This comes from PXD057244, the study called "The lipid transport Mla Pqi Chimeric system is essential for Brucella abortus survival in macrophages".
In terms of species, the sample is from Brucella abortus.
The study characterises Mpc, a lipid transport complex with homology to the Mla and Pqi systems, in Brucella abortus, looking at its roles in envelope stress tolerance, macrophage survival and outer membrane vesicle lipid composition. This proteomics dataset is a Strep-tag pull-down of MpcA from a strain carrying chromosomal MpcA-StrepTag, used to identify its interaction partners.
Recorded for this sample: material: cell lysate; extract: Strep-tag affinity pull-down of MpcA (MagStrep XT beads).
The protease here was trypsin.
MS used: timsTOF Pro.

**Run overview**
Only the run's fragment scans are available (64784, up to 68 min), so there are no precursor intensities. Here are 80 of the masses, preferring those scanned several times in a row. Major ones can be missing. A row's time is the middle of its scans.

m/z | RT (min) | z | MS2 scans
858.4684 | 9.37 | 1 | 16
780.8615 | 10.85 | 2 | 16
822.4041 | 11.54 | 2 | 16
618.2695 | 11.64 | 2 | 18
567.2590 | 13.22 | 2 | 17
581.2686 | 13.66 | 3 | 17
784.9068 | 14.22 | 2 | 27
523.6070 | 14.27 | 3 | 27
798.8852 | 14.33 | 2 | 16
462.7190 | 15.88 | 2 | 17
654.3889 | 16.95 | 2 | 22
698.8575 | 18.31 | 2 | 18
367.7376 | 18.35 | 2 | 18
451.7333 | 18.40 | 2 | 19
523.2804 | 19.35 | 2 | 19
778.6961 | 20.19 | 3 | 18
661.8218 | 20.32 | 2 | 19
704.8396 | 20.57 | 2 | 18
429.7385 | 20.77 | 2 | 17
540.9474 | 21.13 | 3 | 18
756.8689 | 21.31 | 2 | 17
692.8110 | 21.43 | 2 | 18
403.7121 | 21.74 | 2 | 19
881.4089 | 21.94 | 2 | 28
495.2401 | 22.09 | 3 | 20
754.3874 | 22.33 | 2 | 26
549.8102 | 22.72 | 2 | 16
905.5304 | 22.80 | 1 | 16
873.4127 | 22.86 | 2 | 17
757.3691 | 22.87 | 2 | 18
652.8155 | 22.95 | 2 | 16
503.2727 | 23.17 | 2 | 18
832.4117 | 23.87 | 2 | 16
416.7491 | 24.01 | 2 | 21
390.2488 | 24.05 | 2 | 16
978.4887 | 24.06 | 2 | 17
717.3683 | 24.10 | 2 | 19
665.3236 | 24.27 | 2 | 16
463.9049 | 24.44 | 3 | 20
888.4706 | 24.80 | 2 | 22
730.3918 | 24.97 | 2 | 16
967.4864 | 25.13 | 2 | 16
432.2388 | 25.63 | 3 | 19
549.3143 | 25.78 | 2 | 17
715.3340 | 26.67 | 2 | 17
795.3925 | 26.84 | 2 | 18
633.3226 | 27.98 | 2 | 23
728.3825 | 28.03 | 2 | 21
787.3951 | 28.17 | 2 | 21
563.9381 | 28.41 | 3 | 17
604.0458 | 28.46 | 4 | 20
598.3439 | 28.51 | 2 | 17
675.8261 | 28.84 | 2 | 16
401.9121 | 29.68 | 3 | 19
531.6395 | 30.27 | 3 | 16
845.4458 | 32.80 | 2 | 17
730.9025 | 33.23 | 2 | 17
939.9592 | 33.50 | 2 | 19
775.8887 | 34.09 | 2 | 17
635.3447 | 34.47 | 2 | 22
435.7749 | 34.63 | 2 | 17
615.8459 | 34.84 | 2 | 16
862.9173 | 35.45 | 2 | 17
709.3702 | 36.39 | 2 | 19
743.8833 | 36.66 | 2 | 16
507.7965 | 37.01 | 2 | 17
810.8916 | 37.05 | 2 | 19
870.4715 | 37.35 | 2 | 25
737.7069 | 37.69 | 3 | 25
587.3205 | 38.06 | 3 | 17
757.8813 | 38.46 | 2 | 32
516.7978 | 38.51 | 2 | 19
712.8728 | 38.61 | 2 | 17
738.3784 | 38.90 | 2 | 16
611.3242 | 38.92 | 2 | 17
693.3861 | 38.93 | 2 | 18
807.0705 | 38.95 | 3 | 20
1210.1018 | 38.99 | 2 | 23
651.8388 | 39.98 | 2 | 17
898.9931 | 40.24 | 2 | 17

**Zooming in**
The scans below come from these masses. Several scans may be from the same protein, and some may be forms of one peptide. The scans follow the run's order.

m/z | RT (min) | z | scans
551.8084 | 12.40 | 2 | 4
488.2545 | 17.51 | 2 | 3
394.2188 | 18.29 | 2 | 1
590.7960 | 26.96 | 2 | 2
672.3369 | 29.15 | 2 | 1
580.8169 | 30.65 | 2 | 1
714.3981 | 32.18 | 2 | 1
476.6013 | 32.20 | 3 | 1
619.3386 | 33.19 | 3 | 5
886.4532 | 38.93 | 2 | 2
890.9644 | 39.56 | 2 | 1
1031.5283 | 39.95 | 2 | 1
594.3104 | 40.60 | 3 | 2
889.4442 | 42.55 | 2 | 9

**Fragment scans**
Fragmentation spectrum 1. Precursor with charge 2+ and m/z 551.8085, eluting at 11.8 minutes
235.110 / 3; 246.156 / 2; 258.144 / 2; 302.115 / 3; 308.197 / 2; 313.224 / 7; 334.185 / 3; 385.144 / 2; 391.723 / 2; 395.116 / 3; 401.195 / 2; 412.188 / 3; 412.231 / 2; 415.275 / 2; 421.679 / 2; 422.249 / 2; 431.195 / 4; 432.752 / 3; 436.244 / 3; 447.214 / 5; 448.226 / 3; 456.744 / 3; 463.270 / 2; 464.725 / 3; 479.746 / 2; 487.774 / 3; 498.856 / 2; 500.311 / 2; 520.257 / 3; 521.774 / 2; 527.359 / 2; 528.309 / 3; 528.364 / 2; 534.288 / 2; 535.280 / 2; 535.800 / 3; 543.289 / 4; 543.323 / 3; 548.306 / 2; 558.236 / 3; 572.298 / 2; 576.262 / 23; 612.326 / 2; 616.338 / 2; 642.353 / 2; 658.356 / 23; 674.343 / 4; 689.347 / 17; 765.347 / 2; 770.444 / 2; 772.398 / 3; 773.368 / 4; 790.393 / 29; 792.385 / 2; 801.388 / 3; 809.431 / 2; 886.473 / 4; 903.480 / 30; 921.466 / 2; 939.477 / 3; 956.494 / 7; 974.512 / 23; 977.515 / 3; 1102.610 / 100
Peptide: KAITLENGEK
Probability: 99%
Protein: Urease accessory protein UreE (ureE, P0C144)
Ion assignments:
258.144	y2-H2O
313.224	b3
447.214	y4
527.359	b5
543.289	parent-NH3²⁺
576.262	y5
689.347	y6
770.444	b7
772.398	y7-H2O
773.368	y7-NH3
790.393	y7
903.480	y8
939.477	b9-NH3
956.494	b9
974.512	y9
1102.610	parent

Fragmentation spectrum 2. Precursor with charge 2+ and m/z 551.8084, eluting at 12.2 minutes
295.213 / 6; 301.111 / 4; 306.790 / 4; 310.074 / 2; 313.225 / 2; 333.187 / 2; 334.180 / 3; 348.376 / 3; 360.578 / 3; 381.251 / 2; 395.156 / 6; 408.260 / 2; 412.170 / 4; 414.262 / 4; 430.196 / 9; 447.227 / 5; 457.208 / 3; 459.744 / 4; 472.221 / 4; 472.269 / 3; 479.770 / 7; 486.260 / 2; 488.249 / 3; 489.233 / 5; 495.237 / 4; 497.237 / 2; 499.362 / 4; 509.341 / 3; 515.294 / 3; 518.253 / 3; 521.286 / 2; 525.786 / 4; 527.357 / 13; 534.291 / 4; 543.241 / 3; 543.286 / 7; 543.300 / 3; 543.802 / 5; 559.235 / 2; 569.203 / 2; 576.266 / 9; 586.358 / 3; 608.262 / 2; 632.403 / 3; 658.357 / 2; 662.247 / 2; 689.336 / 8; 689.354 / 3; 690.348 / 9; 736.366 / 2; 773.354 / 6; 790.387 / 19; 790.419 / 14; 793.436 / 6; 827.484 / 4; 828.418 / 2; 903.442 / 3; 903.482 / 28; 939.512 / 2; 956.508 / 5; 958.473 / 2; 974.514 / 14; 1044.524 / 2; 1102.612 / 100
Same precursor as scan 1 and at about the same time. Shared peaks include scan 1's b3, b5, b9, y5, y6, y7, y8 and y9.
Peptide: KAITLENGEK
Probability: 99%
Protein: Urease accessory protein UreE (ureE, P0C144)
Ion assignments:
295.213	b3-H2O
313.225	b3
430.196	y4-NH3
447.227	y4
499.362	a5
509.341	b5-H2O
527.357	b5
543.300	parent-NH3²⁺
559.235	y5-NH3
576.266	y5
689.354	y6
790.387	y7
903.482	y8
956.508	b9
974.514	y9
1102.612	parent

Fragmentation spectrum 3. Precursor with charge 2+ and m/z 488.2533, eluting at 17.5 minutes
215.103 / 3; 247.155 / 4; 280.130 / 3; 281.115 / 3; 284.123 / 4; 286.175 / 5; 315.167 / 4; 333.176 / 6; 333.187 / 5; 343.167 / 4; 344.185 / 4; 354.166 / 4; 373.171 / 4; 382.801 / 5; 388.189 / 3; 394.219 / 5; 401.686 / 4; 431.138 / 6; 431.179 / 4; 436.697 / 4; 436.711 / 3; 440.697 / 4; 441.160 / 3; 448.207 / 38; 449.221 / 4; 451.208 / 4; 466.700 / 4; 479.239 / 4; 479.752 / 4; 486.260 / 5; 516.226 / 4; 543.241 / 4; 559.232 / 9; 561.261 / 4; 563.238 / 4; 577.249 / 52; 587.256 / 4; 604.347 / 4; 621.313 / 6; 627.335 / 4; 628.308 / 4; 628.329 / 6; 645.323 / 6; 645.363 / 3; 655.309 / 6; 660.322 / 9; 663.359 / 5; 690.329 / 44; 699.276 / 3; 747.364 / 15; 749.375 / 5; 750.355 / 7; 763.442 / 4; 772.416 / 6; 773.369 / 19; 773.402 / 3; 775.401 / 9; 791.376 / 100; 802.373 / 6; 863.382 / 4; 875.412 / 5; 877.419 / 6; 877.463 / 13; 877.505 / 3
Peptide: AITLEN(+0.98)GEK
Probability: 99%
Protein: Urease accessory protein UreE (ureE, P0C144)
Ion assignments:
286.175	b3
315.167	y3-H2O
333.176	y3
431.138	internal EN(+0.98)GE
431.179	y4-NH3
448.207	y4
559.232	y5-H2O
577.249	y5
690.329	y6
773.369	y7-H2O
791.376	y7

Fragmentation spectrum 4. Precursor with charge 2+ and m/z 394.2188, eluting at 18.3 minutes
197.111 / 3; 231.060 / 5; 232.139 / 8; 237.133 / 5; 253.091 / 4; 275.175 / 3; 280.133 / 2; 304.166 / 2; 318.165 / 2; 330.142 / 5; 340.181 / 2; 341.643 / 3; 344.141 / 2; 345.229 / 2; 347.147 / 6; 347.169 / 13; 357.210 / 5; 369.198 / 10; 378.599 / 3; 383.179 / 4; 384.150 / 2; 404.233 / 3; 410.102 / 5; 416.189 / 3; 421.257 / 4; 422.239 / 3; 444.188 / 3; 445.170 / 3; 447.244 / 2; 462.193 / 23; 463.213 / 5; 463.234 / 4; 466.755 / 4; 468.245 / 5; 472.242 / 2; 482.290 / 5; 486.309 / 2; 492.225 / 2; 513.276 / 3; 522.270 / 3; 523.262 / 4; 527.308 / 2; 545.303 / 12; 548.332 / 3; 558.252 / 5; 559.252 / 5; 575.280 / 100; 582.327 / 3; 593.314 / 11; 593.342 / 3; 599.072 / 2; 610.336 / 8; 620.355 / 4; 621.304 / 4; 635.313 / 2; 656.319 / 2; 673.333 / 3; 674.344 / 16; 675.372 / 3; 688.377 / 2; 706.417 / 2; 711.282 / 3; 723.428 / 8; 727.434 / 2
Peptide: LVLDDGR
Probability: 99%
Protein: Urease accessory protein UreE (ureE, P0C144)
Ion assignments:
231.060	internal DD
232.139	y2
330.142	y3-NH3
344.141	internal LDD
347.169	y3
444.188	y4-H2O
445.170	y4-NH3
462.193	y4
558.252	y5-NH3
575.280	y5
674.344	y6

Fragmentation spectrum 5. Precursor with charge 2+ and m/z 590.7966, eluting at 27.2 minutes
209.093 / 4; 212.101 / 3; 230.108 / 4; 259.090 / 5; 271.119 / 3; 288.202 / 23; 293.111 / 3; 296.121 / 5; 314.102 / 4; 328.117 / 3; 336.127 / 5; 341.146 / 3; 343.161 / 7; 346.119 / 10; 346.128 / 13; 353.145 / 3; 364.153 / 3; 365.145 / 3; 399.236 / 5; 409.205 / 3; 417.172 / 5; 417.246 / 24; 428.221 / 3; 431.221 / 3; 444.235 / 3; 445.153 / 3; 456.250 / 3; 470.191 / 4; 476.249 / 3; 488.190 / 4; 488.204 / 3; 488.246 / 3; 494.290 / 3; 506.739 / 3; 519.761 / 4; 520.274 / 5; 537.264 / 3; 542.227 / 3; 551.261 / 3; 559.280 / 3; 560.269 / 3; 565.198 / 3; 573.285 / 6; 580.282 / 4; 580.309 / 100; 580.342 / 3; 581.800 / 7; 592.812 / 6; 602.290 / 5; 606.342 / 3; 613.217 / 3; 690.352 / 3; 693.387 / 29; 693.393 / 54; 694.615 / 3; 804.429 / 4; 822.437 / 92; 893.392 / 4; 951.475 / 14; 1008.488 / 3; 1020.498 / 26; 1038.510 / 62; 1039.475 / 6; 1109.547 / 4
Peptide: AASEELYEIR
Probability: 99%
Protein: Urease accessory protein UreE (ureE, P0C144)
Ion assignments:
212.101	b3-H2O
288.202	y2
293.111	internal YE
341.146	b4-H2O
399.236	y3-H2O
417.246	y3
470.191	b5-H2O
476.249	y7²⁺
488.204	b5
519.761	y8²⁺
580.309	y4
581.800	parent-H2O²⁺
693.393	y5
804.429	y6-H2O
822.437	y6
893.392	b8
951.475	y7
1020.498	y8-H2O
1038.510	y8
1109.547	y9

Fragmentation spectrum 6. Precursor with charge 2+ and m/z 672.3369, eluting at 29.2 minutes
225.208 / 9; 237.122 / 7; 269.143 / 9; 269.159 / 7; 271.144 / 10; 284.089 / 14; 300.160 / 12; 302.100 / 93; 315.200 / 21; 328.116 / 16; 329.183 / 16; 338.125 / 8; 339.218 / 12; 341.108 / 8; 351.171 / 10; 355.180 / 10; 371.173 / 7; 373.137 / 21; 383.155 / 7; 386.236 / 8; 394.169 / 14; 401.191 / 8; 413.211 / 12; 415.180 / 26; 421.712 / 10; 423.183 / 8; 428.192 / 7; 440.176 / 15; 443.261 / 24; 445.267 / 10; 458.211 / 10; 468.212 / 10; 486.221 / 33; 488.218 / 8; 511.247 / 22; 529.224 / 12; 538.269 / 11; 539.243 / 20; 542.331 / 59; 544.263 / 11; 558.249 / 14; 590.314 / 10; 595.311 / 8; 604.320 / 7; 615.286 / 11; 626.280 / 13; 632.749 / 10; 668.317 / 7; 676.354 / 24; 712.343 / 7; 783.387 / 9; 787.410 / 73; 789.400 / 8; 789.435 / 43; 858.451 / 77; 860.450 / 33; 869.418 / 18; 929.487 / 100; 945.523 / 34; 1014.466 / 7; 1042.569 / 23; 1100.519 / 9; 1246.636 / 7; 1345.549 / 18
Peptide: DGELAANMVGAAPK
Probability: 99%
Protein: Thioredoxin (trx-1, Q57AF5)
Ion assignments:
284.089	b3-H2O
302.100	b3
315.200	y3
386.236	y4
415.180	b4
443.261	y5
468.212	b5-H2O
486.221	b5
539.243	b6-H2O
542.331	y6
787.410	y8
858.451	y9
929.487	y10
1042.569	y11
1100.519	b12

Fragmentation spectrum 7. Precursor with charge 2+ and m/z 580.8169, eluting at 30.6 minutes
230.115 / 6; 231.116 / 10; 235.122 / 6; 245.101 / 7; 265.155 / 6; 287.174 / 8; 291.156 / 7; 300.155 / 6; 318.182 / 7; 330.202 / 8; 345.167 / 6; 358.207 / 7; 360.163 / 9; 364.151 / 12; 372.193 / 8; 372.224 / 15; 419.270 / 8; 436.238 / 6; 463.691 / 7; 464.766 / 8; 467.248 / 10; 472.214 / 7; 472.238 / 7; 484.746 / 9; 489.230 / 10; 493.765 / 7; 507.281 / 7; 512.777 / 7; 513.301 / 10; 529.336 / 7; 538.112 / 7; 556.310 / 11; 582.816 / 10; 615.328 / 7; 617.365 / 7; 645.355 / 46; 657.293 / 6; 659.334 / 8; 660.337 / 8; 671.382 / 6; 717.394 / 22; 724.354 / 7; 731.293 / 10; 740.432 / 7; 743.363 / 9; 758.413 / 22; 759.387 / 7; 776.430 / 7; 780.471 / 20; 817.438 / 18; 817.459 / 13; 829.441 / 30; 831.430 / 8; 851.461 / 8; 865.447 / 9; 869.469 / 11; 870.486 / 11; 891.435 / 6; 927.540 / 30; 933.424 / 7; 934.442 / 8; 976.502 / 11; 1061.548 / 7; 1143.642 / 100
Peptide: ALFAVADTPQK
Probability: 90%
Protein: Endonuclease III (nth, Q57FL0)
Ion assignments:
372.224	y3
659.334	y6
758.413	y7
829.441	y8
976.502	y9

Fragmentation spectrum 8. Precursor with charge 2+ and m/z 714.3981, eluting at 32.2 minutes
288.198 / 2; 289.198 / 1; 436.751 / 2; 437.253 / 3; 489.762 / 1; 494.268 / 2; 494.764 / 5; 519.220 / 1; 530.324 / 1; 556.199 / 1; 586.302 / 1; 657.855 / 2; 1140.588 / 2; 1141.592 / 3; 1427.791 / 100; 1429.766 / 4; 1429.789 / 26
Peptide: LVLDDGREIEIR
Probability: 90%
Protein: Urease accessory protein UreE (ureE, P0C144)
Ion assignments:
288.198	y2
436.751	y7²⁺
437.253	y7²⁺ iso1
494.268	y8²⁺
530.324	y4
657.855	y11²⁺
1140.588	b10
1427.791	parent

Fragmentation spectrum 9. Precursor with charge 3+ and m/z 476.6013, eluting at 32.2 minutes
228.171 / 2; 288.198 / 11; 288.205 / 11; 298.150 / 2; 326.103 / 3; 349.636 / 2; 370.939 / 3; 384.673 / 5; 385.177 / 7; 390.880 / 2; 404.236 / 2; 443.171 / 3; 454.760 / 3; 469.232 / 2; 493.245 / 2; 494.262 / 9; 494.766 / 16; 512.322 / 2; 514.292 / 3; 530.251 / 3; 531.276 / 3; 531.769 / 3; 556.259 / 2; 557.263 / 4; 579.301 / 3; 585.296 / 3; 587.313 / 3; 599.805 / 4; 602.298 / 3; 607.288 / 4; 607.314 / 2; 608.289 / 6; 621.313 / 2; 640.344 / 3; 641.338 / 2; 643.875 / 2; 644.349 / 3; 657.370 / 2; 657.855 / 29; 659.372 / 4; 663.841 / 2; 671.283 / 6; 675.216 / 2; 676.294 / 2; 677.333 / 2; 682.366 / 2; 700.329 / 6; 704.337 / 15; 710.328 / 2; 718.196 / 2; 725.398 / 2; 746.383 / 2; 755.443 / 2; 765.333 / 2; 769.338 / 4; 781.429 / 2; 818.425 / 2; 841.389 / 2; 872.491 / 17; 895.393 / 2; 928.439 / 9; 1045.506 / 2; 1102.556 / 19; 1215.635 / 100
The same neutral mass as scan 8, at another charge and at about the same time. Recurring here: scan 8's y2, y8²⁺ and y11²⁺.
Peptide: LVLDDGREIEIR
Probability: 99%
Protein: Urease accessory protein UreE (ureE, P0C144)
Ion assignments:
288.205	y2
494.262	y8²⁺
512.322	y4-H2O
599.805	y10-NH3²⁺
657.855	y11²⁺
659.372	y5
872.491	y7
1102.556	y9
1215.635	y10

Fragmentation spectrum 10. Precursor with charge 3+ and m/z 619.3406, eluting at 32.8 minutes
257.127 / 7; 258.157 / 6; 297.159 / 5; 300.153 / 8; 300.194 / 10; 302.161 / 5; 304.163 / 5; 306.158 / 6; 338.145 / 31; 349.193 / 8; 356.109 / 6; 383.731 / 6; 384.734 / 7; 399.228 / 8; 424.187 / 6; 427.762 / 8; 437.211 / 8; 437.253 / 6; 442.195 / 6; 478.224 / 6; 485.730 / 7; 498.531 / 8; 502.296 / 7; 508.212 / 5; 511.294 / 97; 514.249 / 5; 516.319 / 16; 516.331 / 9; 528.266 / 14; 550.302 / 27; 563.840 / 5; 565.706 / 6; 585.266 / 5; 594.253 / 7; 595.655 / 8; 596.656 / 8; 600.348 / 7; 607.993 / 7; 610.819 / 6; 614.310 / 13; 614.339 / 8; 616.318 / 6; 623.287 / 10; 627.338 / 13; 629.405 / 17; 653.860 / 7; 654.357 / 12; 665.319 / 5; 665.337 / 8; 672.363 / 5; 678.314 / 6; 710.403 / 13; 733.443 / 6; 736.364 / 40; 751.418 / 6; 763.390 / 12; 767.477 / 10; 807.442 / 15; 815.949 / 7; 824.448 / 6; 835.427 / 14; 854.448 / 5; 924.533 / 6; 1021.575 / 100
Peptide: AHEVIDAVPASHIVLER
Probability: 99%
Protein: Urease accessory protein UreE (ureE, P0C144)
Ion assignments:
300.153	internal IDA
304.163	y2
338.145	b3
383.731	y6²⁺
399.228	y3-H2O
437.211	b4
437.253	internal SHIV
502.296	y9-H2O²⁺
511.294	y9²⁺
516.319	y4
550.302	b5
614.310	b12²⁺
629.405	y5
653.860	y12²⁺
665.319	b6
710.403	y13²⁺
736.364	b7
751.418	y14-NH3²⁺
807.442	a8
815.949	y15-NH3²⁺
824.448	y15²⁺
835.427	b8
924.533	y8
1021.575	y9

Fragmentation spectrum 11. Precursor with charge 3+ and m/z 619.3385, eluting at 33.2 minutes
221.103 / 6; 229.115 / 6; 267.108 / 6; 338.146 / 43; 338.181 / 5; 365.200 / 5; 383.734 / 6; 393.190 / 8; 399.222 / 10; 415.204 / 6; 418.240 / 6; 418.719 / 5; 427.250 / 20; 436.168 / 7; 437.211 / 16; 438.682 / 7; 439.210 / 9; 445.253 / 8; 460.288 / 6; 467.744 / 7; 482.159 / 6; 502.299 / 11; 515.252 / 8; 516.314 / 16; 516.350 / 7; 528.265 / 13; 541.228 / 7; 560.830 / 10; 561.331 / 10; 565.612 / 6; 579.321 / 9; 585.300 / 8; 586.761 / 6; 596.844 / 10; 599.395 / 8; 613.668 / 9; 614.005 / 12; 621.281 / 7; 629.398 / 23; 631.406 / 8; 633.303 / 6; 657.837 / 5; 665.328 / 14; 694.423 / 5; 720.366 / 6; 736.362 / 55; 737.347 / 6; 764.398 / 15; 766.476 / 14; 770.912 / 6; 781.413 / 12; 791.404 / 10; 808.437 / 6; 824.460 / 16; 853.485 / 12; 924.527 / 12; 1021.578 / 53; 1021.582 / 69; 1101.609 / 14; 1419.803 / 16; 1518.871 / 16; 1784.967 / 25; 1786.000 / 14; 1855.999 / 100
Same precursor as scan 10 and at about the same time. Shared peaks include that scan's b6, b7, y4, y5, y6²⁺, y8, y9 and y15²⁺.
Peptide: AHEVIDAVPASHIVLER
Probability: 99%
Protein: Urease accessory protein UreE (ureE, P0C144)
Ion assignments:
267.108	internal HE
338.146	b3
338.181	internal SHI
383.734	y6²⁺
393.190	internal PASH
399.222	internal VIDA
418.240	y7-H2O²⁺
427.250	y7²⁺
437.211	b4
516.314	y4
560.830	y10²⁺
561.331	y10²⁺ iso1
613.668	parent-NH3³⁺
614.005	parent-NH3³⁺ iso1
629.398	y5
665.328	b6
736.362	b7
824.460	y15²⁺
853.485	y7
924.527	y8
1021.578	y9
1419.803	y13
1518.871	y14
1784.967	y16
1855.999	parent

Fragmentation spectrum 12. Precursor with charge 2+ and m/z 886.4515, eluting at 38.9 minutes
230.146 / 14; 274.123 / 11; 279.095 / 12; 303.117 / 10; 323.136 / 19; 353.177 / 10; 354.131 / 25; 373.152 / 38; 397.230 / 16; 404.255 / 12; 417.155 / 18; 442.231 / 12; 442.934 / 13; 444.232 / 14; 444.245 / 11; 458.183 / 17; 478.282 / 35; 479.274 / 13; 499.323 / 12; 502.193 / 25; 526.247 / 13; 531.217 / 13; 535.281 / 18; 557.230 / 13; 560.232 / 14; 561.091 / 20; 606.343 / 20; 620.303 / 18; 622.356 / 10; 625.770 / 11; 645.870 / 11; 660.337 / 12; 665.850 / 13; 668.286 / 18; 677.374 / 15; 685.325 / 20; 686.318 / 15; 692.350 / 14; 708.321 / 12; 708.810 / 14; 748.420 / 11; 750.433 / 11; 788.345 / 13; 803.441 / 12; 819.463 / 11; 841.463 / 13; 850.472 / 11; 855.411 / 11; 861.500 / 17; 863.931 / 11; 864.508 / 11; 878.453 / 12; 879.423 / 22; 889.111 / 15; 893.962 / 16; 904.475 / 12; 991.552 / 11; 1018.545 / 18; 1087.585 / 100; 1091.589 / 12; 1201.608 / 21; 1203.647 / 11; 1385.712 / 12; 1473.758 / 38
Peptide: VNIDENPELAAQFGVR
Probability: 90%
Protein: Thioredoxin (trx-1, Q57AF5)
Ion assignments:
442.231	b4
478.282	y4
606.343	y5
665.850	y12²⁺
668.286	b6-NH3
677.374	y6
685.325	b6
748.420	y7
861.500	y8
1087.585	y10

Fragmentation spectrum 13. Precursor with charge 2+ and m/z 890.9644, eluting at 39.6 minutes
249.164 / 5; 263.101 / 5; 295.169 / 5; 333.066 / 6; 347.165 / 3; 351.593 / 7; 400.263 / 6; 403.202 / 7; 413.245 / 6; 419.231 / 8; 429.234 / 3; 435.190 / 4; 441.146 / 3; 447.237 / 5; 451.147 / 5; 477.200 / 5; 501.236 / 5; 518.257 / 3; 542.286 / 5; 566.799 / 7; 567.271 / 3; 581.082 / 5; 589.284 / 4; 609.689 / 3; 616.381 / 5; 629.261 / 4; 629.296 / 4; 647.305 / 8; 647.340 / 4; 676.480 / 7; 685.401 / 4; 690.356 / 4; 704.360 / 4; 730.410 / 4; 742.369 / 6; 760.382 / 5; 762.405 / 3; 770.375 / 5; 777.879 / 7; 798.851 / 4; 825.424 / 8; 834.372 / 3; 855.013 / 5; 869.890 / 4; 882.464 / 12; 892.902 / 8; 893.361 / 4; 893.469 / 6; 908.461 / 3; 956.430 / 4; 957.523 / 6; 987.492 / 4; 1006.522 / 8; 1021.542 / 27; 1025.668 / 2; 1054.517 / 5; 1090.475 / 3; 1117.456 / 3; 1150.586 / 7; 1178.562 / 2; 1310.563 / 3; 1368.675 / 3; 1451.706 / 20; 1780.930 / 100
Peptide: ILADFAEPVVLEHGDR
Probability: 90%
Protein: Urease accessory protein UreE (ureE, P0C144)
Ion assignments:
347.165	y3
413.245	b4
566.799	y10-H2O²⁺
742.369	y13²⁺
760.382	b7
777.879	y14²⁺
825.424	y7
882.464	parent-NH3²⁺
1021.542	y9
1150.586	y10
1368.675	y12
1780.930	parent

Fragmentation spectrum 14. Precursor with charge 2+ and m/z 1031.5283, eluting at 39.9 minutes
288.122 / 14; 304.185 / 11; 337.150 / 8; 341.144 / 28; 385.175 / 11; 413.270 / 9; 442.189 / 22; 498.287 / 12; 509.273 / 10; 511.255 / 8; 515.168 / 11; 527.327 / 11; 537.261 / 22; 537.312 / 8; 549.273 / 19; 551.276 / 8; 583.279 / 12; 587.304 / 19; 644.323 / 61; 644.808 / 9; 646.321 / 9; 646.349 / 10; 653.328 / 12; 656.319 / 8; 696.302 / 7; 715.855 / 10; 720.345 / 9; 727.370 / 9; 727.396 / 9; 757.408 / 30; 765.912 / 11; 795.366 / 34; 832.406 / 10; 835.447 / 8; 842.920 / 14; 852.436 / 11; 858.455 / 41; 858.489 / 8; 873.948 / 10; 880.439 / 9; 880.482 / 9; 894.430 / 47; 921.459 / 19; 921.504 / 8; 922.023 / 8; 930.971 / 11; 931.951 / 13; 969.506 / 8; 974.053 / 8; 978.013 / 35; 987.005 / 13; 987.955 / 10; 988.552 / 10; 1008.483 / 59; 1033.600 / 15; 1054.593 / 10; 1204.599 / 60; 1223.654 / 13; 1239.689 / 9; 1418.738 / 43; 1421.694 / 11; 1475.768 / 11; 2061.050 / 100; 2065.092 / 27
Peptide: no reliable match

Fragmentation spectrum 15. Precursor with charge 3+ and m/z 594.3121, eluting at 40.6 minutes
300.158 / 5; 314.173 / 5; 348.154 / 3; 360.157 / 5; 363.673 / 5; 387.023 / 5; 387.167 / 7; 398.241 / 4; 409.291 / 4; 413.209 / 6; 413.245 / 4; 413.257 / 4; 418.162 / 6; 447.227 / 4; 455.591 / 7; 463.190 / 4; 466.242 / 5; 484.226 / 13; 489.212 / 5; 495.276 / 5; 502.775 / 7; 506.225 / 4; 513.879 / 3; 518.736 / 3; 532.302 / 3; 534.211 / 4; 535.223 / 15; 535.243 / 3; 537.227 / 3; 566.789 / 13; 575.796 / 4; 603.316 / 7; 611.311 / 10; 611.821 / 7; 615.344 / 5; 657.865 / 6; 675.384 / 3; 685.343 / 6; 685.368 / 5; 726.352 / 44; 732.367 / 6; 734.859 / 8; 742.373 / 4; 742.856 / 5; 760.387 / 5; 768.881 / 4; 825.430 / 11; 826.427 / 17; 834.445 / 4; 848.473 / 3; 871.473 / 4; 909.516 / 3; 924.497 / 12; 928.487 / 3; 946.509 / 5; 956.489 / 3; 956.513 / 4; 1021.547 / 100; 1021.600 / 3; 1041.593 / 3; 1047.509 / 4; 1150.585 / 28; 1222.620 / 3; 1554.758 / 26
Same neutral mass as scan 13, at another charge. The peaks in common include that scan's b4, b7, y7, y9, y10 and y13²⁺.
Peptide: ILADFAEPVVLEHGDR
Probability: 99%
Protein: Urease accessory protein UreE (ureE, P0C144)
Ion assignments:
300.158	internal LAD
348.154	internal FAE
363.673	y6²⁺
413.209	y7²⁺
413.245	b4
447.227	internal LADF
484.226	y4
566.789	y10-H2O²⁺
575.796	y10²⁺
611.311	y11²⁺
675.384	internal PVVLEH
726.352	y6
742.373	y13²⁺
760.387	b7
768.881	y14-H2O²⁺
825.430	y7
924.497	y8
956.513	b9
1021.547	y9
1150.585	y10
1554.758	y14

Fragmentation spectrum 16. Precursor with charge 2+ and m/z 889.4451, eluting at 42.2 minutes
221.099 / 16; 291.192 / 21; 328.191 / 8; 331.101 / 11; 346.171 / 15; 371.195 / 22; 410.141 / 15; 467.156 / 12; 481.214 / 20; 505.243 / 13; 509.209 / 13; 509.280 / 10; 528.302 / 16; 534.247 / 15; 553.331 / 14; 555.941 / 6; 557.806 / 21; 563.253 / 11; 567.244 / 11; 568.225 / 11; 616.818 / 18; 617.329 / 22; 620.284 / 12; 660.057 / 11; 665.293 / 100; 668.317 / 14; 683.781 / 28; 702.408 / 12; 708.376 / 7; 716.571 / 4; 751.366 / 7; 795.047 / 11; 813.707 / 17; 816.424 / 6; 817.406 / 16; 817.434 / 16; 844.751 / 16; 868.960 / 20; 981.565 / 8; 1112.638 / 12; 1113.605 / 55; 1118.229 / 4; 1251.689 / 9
Peptide: none found

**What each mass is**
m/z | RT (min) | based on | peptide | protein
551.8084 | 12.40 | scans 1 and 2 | KAITLENGEK | ureE
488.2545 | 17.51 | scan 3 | AITLEN(+0.98)GEK | ureE
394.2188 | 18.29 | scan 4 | LVLDDGR | ureE
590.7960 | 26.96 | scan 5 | AASEELYEIR | ureE
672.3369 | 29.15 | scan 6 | DGELAANMVGAAPK | trx-1
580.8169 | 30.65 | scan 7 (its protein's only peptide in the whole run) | ALFAVADTPQK | nth (rests on one peptide)
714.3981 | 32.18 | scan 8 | LVLDDGREIEIR | ureE
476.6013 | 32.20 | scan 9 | LVLDDGREIEIR | ureE
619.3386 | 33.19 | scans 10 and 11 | AHEVIDAVPASHIVLER | ureE
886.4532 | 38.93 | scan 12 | VNIDENPELAAQFGVR | trx-1
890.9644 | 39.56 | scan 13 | ILADFAEPVVLEHGDR | ureE
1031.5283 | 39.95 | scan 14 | unassigned | -
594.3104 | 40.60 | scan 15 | ILADFAEPVVLEHGDR | ureE
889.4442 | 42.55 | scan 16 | unassigned | -

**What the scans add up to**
- Scans 1, 2, 3, 4, 5, 8, 9, 10, 11, 13 and 15: 7 peptides of Urease accessory protein UreE (ureE, P0C144). These scans cover residues 10-26 and 34-81 of its 171 residues.
- Scans 6 and 12: 2 peptides of Thioredoxin (trx-1, Q57AF5). These scans cover residues 57-72 and 82-95 of its 107 residues.